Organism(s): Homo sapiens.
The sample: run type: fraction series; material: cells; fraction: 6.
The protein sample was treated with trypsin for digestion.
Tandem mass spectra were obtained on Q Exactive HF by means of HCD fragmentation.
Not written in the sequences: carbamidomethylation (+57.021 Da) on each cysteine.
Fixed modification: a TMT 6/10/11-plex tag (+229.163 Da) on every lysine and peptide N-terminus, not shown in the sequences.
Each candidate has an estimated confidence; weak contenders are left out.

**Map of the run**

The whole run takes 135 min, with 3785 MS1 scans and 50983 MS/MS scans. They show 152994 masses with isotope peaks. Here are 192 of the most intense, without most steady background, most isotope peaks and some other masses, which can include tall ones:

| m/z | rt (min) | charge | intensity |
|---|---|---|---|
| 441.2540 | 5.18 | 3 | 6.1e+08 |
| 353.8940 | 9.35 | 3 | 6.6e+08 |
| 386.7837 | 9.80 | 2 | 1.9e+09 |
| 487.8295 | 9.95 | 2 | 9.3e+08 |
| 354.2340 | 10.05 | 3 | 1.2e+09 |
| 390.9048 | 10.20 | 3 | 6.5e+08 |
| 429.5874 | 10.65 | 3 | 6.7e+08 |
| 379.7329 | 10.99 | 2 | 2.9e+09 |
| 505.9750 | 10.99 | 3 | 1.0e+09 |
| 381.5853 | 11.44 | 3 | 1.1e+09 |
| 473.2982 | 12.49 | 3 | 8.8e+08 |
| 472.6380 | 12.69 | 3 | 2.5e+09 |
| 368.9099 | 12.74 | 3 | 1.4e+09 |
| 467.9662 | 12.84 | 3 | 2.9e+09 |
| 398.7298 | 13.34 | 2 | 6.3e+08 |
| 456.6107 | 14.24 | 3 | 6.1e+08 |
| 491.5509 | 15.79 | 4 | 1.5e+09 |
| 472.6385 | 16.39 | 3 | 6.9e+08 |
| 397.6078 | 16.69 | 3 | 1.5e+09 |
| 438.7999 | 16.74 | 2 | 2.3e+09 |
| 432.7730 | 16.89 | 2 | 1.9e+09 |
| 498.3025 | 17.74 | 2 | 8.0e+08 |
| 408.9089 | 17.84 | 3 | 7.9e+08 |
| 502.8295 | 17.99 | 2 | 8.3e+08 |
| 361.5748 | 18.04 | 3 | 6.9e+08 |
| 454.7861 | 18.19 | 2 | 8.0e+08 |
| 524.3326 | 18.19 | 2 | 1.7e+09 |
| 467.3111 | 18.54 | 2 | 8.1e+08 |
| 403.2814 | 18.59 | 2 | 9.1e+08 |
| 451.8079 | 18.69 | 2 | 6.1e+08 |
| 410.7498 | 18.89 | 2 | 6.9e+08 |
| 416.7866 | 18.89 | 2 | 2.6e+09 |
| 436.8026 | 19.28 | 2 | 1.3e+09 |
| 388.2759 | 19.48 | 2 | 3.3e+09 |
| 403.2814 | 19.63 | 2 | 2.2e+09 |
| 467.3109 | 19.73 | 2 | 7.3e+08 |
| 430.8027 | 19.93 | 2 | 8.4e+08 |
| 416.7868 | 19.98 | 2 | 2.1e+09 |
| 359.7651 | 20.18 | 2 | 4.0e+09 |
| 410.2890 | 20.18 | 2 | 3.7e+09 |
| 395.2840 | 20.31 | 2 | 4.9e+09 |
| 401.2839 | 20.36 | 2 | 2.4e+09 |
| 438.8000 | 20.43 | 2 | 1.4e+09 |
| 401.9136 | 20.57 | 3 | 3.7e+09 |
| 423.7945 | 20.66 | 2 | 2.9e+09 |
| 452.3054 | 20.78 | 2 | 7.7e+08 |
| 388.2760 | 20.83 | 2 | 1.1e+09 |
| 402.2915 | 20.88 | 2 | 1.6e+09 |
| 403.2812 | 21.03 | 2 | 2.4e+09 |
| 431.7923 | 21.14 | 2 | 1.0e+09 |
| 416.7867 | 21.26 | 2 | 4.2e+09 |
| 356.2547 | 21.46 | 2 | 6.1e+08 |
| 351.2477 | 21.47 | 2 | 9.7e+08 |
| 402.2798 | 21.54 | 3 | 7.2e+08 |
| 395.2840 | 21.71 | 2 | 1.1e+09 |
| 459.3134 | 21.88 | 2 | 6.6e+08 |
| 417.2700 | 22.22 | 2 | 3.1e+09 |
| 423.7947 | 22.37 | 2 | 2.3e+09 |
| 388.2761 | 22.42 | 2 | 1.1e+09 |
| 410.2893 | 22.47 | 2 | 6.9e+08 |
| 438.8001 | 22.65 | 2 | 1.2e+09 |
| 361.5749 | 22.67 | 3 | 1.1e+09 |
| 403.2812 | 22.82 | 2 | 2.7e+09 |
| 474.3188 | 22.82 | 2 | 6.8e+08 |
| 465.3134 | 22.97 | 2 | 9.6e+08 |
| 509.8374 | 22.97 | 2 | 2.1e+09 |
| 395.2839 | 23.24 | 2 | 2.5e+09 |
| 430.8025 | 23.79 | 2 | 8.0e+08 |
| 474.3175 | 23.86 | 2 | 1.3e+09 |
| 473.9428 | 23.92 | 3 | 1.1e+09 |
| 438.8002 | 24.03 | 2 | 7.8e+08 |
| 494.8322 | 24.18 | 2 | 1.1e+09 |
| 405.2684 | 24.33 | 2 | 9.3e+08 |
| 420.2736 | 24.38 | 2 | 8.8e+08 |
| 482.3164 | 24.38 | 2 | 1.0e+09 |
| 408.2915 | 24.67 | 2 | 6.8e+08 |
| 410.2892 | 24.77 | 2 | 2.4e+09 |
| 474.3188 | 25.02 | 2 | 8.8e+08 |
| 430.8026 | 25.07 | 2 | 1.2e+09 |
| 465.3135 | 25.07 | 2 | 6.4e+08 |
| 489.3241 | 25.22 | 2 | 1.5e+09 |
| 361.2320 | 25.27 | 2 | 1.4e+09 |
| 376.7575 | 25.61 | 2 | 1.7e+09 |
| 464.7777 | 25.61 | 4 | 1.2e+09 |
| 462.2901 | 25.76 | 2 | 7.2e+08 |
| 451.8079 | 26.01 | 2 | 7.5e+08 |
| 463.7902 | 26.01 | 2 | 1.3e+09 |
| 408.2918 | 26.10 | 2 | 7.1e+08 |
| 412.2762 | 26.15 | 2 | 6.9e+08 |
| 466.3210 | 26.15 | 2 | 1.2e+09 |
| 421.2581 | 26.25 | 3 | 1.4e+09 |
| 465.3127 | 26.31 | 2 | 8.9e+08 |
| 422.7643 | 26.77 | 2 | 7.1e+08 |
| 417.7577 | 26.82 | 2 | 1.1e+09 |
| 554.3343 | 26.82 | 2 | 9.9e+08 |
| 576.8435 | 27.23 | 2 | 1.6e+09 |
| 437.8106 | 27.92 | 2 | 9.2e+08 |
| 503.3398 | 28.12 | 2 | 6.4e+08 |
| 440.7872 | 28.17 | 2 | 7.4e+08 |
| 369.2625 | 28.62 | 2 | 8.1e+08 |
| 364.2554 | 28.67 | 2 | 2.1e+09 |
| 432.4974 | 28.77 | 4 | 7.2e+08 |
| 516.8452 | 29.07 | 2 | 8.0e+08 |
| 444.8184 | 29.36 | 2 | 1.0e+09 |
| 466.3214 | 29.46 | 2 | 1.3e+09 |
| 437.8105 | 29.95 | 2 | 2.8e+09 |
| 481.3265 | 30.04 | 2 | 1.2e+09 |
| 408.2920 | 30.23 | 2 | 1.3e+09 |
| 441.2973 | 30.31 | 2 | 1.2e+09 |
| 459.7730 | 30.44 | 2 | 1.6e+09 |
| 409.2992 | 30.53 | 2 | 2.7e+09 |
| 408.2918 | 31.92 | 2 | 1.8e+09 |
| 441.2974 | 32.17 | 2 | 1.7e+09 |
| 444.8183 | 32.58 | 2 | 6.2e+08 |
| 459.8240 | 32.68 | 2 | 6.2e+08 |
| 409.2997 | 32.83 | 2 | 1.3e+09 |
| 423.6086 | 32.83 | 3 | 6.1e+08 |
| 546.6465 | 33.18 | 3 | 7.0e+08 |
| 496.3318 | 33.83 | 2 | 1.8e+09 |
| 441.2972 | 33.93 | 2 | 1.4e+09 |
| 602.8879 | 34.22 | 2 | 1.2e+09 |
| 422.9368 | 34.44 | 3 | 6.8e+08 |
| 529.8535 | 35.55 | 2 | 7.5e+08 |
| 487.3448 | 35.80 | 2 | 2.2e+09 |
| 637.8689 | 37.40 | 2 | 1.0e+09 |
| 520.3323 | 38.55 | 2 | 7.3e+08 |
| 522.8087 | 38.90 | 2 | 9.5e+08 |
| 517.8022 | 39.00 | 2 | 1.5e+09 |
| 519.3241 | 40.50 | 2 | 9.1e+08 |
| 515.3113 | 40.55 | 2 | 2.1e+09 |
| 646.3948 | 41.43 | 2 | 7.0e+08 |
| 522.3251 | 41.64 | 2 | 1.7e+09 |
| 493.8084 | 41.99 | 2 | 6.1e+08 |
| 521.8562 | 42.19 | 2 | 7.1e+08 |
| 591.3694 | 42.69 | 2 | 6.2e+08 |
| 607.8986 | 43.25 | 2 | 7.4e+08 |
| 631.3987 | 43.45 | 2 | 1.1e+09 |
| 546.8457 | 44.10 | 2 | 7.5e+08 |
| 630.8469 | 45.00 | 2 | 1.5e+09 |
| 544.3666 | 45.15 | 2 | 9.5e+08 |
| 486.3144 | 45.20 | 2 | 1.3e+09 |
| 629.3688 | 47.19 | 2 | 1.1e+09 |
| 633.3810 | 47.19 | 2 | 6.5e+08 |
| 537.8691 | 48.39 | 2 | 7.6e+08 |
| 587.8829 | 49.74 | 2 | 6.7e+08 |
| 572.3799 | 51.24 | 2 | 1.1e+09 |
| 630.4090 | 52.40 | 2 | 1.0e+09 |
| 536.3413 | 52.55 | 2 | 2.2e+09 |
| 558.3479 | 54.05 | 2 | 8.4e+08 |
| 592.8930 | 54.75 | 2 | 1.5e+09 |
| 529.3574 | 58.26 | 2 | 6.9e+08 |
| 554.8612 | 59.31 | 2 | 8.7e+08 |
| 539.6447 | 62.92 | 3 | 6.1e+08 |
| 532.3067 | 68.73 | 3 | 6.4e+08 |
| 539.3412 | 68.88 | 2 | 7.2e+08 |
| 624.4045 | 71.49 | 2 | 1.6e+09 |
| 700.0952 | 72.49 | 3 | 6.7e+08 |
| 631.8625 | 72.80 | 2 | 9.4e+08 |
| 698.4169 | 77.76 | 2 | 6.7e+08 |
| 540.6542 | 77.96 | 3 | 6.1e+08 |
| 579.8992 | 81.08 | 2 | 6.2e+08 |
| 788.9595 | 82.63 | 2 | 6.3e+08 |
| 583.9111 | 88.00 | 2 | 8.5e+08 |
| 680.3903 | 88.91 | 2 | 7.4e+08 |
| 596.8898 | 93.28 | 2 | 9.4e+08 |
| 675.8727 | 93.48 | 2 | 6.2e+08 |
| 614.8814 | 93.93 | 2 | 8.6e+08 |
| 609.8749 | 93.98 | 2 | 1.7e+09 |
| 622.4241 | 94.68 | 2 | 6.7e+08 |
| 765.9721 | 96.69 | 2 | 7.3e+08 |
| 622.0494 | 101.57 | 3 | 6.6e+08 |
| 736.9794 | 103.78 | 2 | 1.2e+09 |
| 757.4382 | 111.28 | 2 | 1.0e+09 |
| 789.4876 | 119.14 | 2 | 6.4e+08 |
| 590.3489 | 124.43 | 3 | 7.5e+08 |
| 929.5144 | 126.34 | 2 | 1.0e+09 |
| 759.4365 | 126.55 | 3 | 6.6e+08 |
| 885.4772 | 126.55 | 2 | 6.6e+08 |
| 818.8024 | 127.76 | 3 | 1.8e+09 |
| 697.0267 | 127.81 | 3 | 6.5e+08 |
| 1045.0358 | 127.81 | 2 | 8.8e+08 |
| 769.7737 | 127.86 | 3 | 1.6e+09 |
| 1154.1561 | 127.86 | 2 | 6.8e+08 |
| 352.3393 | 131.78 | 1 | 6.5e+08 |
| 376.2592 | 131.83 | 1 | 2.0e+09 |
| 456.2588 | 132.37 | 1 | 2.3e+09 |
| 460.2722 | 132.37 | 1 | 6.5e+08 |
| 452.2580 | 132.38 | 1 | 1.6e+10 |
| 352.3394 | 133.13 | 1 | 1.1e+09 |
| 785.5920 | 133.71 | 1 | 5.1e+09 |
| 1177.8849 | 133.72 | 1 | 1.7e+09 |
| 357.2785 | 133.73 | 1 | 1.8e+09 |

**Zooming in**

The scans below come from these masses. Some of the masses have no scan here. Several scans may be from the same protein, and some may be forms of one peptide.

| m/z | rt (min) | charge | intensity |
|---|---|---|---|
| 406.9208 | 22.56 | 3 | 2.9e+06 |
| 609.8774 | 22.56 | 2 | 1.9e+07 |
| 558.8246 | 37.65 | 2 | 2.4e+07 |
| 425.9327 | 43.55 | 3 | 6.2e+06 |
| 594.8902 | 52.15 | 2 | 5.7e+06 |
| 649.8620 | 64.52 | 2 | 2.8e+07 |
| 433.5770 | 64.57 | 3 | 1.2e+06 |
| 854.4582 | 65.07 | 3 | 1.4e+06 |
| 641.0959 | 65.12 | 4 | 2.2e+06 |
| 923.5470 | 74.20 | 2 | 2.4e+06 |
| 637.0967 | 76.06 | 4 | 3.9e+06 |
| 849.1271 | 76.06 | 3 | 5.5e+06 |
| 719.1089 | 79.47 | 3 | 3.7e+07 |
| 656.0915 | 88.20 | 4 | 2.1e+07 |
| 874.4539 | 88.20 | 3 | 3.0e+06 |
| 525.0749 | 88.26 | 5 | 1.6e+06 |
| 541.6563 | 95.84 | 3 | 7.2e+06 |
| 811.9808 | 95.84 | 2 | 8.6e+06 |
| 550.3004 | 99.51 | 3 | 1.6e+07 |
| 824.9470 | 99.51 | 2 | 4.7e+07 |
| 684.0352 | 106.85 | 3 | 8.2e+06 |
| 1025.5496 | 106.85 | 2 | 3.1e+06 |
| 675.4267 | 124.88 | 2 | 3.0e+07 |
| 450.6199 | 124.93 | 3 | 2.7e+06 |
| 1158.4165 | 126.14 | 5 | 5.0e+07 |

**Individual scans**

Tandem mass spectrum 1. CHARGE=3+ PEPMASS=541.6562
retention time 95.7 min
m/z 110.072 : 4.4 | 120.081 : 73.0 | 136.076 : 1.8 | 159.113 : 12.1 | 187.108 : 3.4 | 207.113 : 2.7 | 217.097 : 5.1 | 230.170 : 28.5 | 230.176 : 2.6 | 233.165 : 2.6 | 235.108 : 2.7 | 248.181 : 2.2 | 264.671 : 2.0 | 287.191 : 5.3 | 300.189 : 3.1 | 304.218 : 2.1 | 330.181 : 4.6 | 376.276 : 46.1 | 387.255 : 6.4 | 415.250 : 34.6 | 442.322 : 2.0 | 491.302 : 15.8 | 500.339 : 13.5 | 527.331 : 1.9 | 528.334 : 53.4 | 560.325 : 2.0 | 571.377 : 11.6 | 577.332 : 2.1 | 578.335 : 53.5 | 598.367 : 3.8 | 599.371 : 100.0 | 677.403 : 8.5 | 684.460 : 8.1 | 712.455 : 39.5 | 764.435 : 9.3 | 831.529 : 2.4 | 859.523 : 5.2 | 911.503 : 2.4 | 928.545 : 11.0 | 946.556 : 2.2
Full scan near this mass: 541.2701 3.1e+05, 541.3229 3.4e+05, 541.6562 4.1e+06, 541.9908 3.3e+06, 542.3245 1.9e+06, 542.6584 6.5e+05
Likeliest peptide: GQLALFSVSDK (confidence 0.99)
Assignments:
599.371 b4
120.081 imm(F)
578.335 y3
528.334 b3
376.276 y1
712.455 b5
415.250 b2
230.170 tag ion
491.302 y2
500.339 a3
159.113 int(SV-CO)
571.377 a4
928.545 b7-H2O
764.435 y5
677.403 y4
684.460 a5
387.255 a2
287.191 b1
859.523 b6
217.097 int(FS-H2O)
187.108 int(SV)
235.108 int(FS)
207.113 int(FS-CO)
831.529 a6
911.503 y6
946.556 b7
560.325 y3-H2O

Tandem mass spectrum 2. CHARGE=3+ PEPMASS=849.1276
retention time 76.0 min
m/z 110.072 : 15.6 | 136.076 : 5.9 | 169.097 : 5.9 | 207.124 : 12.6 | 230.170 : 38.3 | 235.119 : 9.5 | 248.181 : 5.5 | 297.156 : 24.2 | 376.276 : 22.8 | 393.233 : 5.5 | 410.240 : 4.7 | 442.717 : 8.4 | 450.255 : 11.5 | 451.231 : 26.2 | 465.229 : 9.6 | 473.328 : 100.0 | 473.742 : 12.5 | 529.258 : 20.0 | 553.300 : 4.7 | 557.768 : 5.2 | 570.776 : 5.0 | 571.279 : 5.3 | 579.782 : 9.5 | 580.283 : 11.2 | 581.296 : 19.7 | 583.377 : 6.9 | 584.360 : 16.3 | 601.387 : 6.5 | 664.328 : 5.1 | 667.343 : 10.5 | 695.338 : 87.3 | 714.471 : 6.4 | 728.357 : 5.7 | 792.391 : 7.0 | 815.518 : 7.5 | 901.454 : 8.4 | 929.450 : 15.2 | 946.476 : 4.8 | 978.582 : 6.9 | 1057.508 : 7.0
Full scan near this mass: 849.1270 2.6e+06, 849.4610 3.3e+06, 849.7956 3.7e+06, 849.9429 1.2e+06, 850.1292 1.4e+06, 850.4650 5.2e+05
Likeliest peptide: YGMNPHQTPAQLYTLQPK (confidence 0.99)
Assignments:
473.328 y2
695.338 b4
230.170 tag ion
297.156 int(PAQ)
376.276 y1
529.258 b7++
581.296 b3
584.360 y3-NH3
110.072 imm(H)
929.450 b6
207.124 int(PH-CO)
450.255 b2
580.283 b8++ M+1
667.343 a4
465.229 b6++
579.782 b8++
235.119 int(PH)
901.454 a6
815.518 y5
1057.508 b7
792.391 b5
583.377 y3-H2O
978.582 y6
601.387 y3
714.471 y4
169.097 int(PA)
136.076 imm(Y)
393.233 b1
571.279 b8-H2O++ M+1
570.776 b8-H2O++
410.240 int(PAQL)
553.300 a3

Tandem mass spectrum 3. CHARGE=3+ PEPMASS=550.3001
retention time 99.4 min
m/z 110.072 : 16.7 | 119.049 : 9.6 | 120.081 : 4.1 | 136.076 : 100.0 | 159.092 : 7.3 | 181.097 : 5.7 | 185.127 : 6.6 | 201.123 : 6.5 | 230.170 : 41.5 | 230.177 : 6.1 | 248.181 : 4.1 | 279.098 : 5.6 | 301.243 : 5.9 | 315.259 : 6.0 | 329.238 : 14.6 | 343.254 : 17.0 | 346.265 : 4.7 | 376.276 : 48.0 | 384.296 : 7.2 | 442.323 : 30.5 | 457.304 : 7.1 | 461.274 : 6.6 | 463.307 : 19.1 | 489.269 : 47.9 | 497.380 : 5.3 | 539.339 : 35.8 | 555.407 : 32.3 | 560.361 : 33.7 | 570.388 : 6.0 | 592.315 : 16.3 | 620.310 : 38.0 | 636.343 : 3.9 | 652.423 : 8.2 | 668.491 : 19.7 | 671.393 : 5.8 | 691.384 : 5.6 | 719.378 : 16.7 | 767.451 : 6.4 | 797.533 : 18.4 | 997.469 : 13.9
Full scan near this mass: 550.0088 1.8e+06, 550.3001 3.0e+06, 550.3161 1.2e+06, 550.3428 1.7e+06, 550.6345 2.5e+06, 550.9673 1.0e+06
Likeliest peptide: VCMVYDLYK (confidence 0.99)
Assignments:
136.076 imm(Y)
376.276 y1
489.269 b2
230.170 tag ion
620.310 b3
539.339 y2
719.378 b4
592.315 a3
329.238 b1
997.469 b6
652.423 y3
461.274 a2
767.451 y4
301.243 a1
691.384 a4
279.098 int(YD)

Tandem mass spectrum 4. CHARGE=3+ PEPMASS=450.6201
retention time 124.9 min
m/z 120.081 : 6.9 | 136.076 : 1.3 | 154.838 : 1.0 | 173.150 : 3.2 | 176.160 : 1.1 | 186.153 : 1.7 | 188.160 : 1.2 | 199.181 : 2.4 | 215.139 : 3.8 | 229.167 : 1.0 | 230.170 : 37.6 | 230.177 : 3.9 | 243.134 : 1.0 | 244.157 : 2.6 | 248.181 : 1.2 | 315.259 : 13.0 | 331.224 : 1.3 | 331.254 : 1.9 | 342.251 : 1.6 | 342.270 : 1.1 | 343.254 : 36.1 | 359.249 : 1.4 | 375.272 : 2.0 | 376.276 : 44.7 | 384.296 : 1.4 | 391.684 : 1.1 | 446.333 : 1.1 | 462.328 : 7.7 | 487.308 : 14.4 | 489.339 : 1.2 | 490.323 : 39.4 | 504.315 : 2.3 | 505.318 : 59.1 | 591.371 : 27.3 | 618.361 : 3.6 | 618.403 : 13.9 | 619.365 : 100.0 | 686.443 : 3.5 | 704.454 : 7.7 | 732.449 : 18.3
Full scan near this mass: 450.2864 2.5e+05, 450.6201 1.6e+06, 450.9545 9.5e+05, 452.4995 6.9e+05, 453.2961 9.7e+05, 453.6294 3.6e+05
Likeliest peptide: LFELLEK (confidence 0.50); alternatively IFEILEK (confidence 0.50)
The I/L forms fit the peaks equally well.
Assignments for the first candidate:
619.365 b3
505.318 y2
376.276 y1
490.323 b2
230.170 tag ion
343.254 b1
591.371 a3
732.449 b4
487.308 y2-H2O
618.403 y3
315.259 a1
462.328 a2
704.454 a4
120.081 imm(F)
215.139 int(EL-CO)
244.157 y2-H2O++
359.249 y1-NH3
243.134 int(EL)

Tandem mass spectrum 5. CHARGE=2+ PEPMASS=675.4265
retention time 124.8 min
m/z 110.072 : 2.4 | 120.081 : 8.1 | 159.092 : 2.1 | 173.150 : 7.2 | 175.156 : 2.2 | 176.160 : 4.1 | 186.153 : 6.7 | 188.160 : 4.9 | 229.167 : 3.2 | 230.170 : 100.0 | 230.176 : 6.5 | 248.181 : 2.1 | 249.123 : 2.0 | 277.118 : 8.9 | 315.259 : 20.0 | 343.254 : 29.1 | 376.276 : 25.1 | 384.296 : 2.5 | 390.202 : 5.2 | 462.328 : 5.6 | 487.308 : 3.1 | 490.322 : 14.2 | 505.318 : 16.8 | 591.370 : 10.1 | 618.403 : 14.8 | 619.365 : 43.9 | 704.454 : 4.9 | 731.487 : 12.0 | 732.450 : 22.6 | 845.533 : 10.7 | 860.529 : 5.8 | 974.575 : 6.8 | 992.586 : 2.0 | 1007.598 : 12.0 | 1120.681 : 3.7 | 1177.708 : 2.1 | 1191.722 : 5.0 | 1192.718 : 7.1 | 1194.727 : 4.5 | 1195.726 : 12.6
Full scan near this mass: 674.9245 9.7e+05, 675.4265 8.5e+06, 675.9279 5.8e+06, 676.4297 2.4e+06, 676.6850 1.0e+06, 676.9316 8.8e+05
Likeliest peptide: LFELLEK (confidence 0.50); alternatively IFEILEK (confidence 0.50)
The I/L forms fit the peaks equally well.
Assignments for the first candidate:
230.170 tag ion
619.365 b3
343.254 b1
376.276 y1
732.450 b4
315.259 a1
505.318 y2
618.403 y3
490.322 b2
731.487 y4
1007.598 y6
845.533 b5
591.370 a3
277.118 int(FE)
120.081 imm(F)
974.575 b6
860.529 y5
462.328 a2
390.202 int(FEL)
704.454 a4
487.308 y2-H2O
249.123 int(FE-CO)

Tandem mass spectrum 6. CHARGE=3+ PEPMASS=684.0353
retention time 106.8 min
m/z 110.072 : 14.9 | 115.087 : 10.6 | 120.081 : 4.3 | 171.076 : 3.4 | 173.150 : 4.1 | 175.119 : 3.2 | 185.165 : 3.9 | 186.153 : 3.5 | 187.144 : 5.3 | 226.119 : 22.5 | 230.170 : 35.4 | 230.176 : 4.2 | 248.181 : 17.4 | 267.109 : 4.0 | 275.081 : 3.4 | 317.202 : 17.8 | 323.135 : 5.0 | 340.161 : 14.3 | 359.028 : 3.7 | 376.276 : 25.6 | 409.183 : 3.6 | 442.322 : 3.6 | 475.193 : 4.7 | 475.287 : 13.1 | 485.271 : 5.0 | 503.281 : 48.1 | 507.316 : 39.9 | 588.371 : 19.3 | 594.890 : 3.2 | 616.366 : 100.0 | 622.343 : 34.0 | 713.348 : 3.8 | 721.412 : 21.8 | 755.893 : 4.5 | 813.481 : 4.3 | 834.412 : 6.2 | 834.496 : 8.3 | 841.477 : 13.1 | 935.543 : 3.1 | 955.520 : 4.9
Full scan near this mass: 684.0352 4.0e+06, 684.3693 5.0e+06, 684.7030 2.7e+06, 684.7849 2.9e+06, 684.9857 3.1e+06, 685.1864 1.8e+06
Likeliest peptide: SWLPQNCTLVDMK (confidence 0.99)
Assignments:
616.366 b3
503.281 b2
507.316 y2
230.170 tag ion
622.343 y3
376.276 y1
226.119 int(PQ)
721.412 y4
588.371 a3
317.202 b1
340.161 int(PQN)
841.477 b5
475.287 a2
834.496 y5
485.271 b2-H2O
955.520 b6
813.481 a5
275.081 int(NC)
935.543 y6

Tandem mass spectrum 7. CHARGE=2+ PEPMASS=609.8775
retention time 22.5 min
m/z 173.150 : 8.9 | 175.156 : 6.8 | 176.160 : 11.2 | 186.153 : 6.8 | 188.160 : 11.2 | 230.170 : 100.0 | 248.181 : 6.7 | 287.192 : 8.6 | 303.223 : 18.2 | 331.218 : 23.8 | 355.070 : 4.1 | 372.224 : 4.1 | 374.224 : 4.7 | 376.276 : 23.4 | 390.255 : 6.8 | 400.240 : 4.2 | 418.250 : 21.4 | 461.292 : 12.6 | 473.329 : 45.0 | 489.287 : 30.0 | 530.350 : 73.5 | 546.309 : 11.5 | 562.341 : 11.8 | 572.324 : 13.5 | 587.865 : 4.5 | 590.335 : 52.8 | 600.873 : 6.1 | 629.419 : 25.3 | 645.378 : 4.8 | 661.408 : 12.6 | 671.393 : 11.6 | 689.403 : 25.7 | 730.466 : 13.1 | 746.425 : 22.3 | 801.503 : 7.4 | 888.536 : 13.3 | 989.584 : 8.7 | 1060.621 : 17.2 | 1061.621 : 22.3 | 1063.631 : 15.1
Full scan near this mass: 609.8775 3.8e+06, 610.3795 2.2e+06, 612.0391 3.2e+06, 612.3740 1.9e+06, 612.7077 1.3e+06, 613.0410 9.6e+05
Likeliest peptide: TSATVGPK (confidence 0.99)
Assignments:
230.170 tag ion
530.350 y3
590.335 b4
473.329 y2
489.287 b3
689.403 b5
629.419 y4
331.218 b1
376.276 y1
746.425 b6
418.250 b2
303.223 a1
572.324 b4-H2O
888.536 y7
730.466 y5
661.408 a5
461.292 a3
562.341 a4
671.393 b5-H2O
801.503 y6
390.255 a2
600.873 parent-H2O++
400.240 b2-H2O

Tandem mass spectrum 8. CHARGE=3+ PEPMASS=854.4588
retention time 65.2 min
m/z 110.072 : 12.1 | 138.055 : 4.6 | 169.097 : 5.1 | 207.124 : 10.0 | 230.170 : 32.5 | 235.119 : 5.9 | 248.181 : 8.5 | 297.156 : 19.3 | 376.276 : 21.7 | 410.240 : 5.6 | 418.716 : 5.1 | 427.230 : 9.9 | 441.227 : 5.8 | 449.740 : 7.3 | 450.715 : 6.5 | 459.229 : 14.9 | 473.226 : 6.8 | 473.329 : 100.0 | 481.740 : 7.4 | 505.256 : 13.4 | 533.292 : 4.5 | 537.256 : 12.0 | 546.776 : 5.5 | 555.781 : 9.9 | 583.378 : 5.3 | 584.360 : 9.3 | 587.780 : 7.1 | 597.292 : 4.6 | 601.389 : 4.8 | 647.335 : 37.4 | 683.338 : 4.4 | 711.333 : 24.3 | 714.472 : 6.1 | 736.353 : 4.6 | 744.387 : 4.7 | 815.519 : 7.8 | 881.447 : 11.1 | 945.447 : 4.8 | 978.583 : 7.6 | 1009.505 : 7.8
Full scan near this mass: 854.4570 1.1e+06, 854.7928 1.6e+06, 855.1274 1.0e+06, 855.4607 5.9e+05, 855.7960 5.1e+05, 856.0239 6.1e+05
Against scan 2, the neutral mass is about 15.99 Da heavier. Recurring here: that scan's y1, y2, y3, y4, y5 and y6. Moved by the same mass, divided by the ion's charge: scan 2's b3 to 597.292, b4 to 711.333, b6 to 945.447, b6++ to 473.226, b7++ to 537.256.
Likeliest peptide: YGM[Oxidation]NPHQTPAQLYTLQPK (confidence 0.99)
Assignments:
473.329 y2
647.335 b4-CH4SO
230.170 tag ion
711.333 b4
376.276 y1
297.156 int(PAQ)
110.072 imm(H)
537.256 b7++
881.447 b6-CH4SO
207.124 int(PH-CO)
584.360 y3-NH3
1009.505 b7-CH4SO
815.519 y5
978.583 y6
587.780 b8++
473.226 b6++
714.472 y4
235.119 int(PH)
410.240 int(PAQL)
583.378 y3-H2O
169.097 int(PA)
945.447 b6
601.389 y3
744.387 b5-CH4SO
597.292 b3
533.292 b3-CH4SO
683.338 a4

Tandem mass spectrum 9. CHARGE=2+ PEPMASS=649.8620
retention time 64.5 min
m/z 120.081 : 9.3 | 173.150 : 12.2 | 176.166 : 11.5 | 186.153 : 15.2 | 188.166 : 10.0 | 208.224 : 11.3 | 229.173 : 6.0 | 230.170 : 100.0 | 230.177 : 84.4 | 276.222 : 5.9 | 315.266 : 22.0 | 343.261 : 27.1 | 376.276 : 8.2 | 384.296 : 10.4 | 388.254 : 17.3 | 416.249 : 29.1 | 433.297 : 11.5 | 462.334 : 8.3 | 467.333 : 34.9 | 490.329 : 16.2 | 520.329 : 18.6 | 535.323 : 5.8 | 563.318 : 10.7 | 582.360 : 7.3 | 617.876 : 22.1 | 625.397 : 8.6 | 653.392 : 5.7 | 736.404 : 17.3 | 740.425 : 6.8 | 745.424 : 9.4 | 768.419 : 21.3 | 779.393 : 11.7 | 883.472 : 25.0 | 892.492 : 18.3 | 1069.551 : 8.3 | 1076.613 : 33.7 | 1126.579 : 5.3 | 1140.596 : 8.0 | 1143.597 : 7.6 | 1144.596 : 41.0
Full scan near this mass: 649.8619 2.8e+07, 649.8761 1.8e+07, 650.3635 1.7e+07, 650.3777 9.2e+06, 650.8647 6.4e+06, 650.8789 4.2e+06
Likeliest peptide: WFSESGK (confidence 0.99)
Assignments:
230.170 tag ion
416.249 b1
883.472 y6
520.329 y3
388.254 a1
736.404 y5
779.393 b4
433.297 y2
563.318 b2
120.081 imm(F)
376.276 y1
535.323 a2

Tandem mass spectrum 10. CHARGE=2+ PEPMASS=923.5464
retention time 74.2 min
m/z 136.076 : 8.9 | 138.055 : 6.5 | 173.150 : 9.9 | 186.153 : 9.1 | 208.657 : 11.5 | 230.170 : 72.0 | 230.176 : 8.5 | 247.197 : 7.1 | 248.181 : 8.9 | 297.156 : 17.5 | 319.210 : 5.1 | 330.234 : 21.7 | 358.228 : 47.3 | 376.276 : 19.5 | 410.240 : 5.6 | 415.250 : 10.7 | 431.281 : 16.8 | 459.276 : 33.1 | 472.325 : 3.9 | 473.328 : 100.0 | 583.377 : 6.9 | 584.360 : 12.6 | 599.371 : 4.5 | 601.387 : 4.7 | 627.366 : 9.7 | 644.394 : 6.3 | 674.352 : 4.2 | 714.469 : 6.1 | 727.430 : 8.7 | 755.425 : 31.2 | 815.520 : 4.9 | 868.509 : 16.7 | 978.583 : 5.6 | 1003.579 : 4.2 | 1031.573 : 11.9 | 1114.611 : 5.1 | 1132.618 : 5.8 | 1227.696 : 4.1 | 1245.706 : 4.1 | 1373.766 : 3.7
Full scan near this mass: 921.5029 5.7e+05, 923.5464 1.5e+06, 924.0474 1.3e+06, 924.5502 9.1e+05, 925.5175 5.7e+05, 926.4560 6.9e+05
Against scan 2, this peptide measures about 699.28 Da lighter. Shared peaks include that scan's y1, y2, y3, y4, y5 and y6. Moved by the same mass: scan 2's b7 to 358.228 (b1 here).
Likeliest peptide: QTPAQLYTLQPK (confidence 0.99)
Assignments:
473.328 y2
230.170 tag ion
358.228 b1
459.276 b2
755.425 b5
330.234 a1
376.276 y1
297.156 int(PAQ)
431.281 a2
868.509 b6
584.360 y3-NH3
1031.573 b7
627.366 b4
136.076 imm(Y)
727.430 a5
583.377 y3-H2O
714.469 y4
1132.618 b8
978.583 y6
410.240 int(PAQL)
1114.611 b8-H2O
815.520 y5
601.387 y3
599.371 a4
1003.579 a7
674.352 int(PAQLYT)
1227.696 b9-H2O
1245.706 b9
1373.766 b10

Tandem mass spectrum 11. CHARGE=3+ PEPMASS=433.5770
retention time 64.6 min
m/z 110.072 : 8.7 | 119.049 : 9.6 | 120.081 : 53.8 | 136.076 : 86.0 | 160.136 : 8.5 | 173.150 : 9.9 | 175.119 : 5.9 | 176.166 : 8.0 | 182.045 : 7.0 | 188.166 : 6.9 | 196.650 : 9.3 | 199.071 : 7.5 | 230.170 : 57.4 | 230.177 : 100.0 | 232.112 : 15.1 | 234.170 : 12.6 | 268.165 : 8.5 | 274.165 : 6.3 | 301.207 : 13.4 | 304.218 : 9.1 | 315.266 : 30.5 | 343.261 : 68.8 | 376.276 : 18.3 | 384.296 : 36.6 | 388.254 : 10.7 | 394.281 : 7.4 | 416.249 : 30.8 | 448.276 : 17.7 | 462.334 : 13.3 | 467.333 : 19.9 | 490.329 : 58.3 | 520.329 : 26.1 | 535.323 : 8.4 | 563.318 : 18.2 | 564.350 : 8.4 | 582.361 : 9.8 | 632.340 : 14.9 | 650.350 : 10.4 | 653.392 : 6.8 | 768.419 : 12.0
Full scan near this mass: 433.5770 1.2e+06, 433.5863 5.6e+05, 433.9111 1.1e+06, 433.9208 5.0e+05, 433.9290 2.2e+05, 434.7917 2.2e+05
Same neutral mass as scan 9, at another charge and at about the same time. Shared peaks include scan 9's b1, b2, y1 and y3.
Likeliest peptide: WFSESGK (confidence 0.90)
Assignments:
230.170 tag ion
120.081 imm(F)
416.249 b1
520.329 y3
376.276 y1
563.318 b2
632.340 b3-H2O
388.254 a1
650.350 b3
535.323 a2

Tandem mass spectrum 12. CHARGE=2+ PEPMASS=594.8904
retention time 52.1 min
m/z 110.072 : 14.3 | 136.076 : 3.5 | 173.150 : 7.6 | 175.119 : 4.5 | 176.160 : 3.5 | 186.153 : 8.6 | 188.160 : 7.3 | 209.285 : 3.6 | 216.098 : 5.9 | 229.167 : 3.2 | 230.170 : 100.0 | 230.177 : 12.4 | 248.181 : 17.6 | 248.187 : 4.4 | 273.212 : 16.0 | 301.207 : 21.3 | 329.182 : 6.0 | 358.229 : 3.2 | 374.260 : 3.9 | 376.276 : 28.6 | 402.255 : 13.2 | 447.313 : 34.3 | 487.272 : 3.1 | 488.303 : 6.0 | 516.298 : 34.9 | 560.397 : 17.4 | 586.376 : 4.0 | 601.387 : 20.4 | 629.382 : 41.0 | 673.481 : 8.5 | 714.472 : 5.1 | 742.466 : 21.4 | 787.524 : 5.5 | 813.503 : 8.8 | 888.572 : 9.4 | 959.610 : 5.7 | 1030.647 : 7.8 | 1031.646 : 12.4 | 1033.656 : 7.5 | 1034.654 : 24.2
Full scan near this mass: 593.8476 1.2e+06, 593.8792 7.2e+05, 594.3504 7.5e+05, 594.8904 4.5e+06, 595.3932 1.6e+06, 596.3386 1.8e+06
Likeliest peptide: ATNLIAK (confidence 0.99)
Assignments:
230.170 tag ion
629.382 b4
516.298 b3
447.313 y2
376.276 y1
742.466 b5
301.207 b1
601.387 a4
560.397 y3
273.212 a1
402.255 b2
888.572 y6
813.503 b6
673.481 y4
329.182 int(TNL)
488.303 a3
216.098 int(TN)
787.524 y5
714.472 a5
586.376 parent-NH3++
374.260 a2

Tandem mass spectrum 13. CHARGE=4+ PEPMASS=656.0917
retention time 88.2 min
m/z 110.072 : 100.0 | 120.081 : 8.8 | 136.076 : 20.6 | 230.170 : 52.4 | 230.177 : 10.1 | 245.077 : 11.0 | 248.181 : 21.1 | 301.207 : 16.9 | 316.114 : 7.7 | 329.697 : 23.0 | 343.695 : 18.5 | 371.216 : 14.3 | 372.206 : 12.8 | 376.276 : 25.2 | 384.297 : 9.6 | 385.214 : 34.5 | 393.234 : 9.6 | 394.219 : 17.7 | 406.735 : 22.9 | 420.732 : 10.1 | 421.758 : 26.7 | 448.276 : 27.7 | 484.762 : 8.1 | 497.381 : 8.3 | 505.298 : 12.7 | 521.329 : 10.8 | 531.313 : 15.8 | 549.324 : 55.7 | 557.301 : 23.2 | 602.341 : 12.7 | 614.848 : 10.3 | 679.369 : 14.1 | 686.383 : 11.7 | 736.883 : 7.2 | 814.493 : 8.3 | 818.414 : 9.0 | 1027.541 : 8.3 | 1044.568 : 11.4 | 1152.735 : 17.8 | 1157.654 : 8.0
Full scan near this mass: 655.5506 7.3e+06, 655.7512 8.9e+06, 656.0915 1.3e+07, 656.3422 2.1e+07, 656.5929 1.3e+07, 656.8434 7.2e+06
Likeliest peptide: AFTHTAQYDEAISDYFRK (confidence 0.99)
Assignments:
110.072 imm(H)
549.324 b3
230.170 tag ion
385.214 b5-H2O++
448.276 b2
421.758 y4++
376.276 y1
136.076 imm(Y)
343.695 b4++
394.219 b5++
301.207 b1
531.313 b3-H2O
679.369 y9++
686.383 b4
1044.568 y6
245.077 int(DE)
521.329 a3
614.848 y8++
420.732 b6-H2O++
818.414 y11++
120.081 imm(F)
1027.541 y6-NH3
484.762 b7-H2O++
1157.654 y7
316.114 int(DEA)
736.883 y10++

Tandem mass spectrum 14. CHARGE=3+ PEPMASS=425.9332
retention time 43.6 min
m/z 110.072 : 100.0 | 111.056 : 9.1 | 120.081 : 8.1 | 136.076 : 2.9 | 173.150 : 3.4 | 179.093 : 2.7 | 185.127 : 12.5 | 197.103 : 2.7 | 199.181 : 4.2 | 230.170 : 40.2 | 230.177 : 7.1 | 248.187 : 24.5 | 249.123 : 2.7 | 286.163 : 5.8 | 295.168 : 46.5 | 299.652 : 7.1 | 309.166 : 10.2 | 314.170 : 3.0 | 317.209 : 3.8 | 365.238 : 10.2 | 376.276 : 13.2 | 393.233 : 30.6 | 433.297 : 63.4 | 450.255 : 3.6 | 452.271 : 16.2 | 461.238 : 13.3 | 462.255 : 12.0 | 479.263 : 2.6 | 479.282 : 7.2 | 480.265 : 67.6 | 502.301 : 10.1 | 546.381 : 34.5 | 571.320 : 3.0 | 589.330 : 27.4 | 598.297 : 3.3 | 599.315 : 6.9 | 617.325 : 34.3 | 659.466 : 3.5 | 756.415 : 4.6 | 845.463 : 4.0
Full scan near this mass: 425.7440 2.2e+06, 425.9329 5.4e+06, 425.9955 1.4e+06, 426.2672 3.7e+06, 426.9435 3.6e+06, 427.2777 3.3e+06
Likeliest peptide: YSHLIGK (confidence 0.99)
Assignments:
110.072 imm(H)
480.265 b2
433.297 y2
230.170 tag ion
546.381 y3
617.325 b3
393.233 b1
589.330 a3
452.271 a2
376.276 y1
462.255 b2-H2O
365.238 a1
309.166 b3++
599.315 b3-H2O
659.466 y4
136.076 imm(Y)

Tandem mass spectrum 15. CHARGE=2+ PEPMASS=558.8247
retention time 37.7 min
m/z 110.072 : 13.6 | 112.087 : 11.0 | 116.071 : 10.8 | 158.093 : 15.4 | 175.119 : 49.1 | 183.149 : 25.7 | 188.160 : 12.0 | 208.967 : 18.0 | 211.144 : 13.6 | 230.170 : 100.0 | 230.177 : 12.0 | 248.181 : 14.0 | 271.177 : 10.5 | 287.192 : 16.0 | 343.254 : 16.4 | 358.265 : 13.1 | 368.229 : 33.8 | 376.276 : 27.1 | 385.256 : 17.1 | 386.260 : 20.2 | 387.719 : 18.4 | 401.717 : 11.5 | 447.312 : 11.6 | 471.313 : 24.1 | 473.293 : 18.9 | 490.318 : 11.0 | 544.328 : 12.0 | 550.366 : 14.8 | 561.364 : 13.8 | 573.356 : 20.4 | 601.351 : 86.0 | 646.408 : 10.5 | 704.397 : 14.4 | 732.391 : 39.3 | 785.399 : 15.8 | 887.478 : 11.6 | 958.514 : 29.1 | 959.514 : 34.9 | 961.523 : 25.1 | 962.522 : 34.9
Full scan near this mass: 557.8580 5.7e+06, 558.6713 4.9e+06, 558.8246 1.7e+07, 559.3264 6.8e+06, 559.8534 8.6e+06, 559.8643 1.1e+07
Likeliest peptide: GVSQMPLR (confidence 0.99)
Assignments:
230.170 tag ion
601.351 b4
175.119 y1
732.391 b5
368.229 y3-NH3
573.356 a4
386.260 b2
473.293 b3
385.256 y3
287.192 b1
158.093 y1-NH3
704.397 a5
358.265 a2
112.087 imm(R-NH3)
271.177 y2-NH3

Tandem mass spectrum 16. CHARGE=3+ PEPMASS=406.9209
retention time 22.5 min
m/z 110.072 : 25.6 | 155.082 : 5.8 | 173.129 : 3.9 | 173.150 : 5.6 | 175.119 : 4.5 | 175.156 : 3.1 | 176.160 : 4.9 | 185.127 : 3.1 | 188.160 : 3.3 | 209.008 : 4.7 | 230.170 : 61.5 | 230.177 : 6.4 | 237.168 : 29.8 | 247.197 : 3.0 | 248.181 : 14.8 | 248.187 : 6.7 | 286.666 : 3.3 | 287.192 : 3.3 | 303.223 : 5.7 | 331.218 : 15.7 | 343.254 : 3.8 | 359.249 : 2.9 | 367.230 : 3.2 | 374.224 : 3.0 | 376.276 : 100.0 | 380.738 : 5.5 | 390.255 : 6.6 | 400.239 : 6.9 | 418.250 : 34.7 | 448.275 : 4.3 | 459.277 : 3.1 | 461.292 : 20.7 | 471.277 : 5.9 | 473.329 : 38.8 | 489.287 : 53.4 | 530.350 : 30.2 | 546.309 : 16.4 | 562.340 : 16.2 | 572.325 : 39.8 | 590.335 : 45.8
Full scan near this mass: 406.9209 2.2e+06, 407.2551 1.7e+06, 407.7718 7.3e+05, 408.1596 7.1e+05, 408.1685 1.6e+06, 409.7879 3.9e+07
Same neutral mass as scan 7, at another charge and at about the same time. Shared peaks include scan 7's b1, b2, b3, b4, y1, y2 and y3.
Likeliest peptide: TSATVGPK (confidence 0.99)
Assignments:
376.276 y1
230.170 tag ion
489.287 b3
590.335 b4
572.325 b4-H2O
473.329 y2
418.250 b2
530.350 y3
237.168 y2++
461.292 a3
562.340 a4
331.218 b1
400.239 b2-H2O
390.255 a2
471.277 b3-H2O
155.082 int(GP)
303.223 a1
359.249 y1-NH3

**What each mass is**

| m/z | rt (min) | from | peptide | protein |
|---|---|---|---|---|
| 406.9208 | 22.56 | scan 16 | TSATVGPK | H2AX |
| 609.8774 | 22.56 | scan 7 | TSATVGPK | H2AX |
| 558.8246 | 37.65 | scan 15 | GVSQMPLR | ATIC |
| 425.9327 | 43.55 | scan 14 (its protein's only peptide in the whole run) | YSHLIGK | SPAG7 (rests on one peptide) |
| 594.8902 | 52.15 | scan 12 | ATNLIAK | PRORP |
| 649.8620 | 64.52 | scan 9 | WFSESGK | TRIP13 |
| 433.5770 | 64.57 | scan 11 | WFSESGK | TRIP13 |
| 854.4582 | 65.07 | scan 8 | YGM[Oxidation]NPHQTPAQLYTLQPK | ATIC |
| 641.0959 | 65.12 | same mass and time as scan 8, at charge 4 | YGM[Oxidation]NPHQTPAQLYTLQPK | ATIC |
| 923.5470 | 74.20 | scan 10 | QTPAQLYTLQPK | ATIC |
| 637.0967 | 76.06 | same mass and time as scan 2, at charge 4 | YGMNPHQTPAQLYTLQPK | ATIC |
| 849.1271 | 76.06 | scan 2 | YGMNPHQTPAQLYTLQPK | ATIC |
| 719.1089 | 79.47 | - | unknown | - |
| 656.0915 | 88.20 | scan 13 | AFTHTAQYDEAISDYFRK | ATIC |
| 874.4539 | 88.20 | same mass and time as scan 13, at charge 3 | AFTHTAQYDEAISDYFRK | ATIC |
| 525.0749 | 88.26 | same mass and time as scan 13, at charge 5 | AFTHTAQYDEAISDYFRK | ATIC |
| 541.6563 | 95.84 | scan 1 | GQLALFSVSDK | ATIC |
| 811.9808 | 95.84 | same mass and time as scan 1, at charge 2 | GQLALFSVSDK | ATIC |
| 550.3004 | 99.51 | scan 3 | VCMVYDLYK | ATIC |
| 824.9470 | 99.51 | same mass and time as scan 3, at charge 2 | VCMVYDLYK | ATIC |
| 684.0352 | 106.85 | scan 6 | SWLPQNCTLVDMK | PAICS |
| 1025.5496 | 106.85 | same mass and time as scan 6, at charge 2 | SWLPQNCTLVDMK | PAICS |
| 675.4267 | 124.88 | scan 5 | LFELLEK (I or L uncertain) | PAICS (or a close relative) |
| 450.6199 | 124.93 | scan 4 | LFELLEK (I or L uncertain) | PAICS (or a close relative) |
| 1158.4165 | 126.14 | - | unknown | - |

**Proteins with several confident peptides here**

- Scans 1, 2, 3, 8, 10, 13 and 15: 6 peptides of Bifunctional purine biosynthesis protein ATIC (ATIC, P31939). These scans cover residues 4-14, 178-195, 200-225 and 286-294 of its 592 residues.
- Scans 4, 5 and 6: 2 peptides of Bifunctional phosphoribosylaminoimidazole carboxylase/phosphoribosylaminoimidazole succinocarboxamide synthetase (PAICS, P22234). These scans cover residues 172-191 of its 425 residues. 1 of the peptides could also come from a close relative.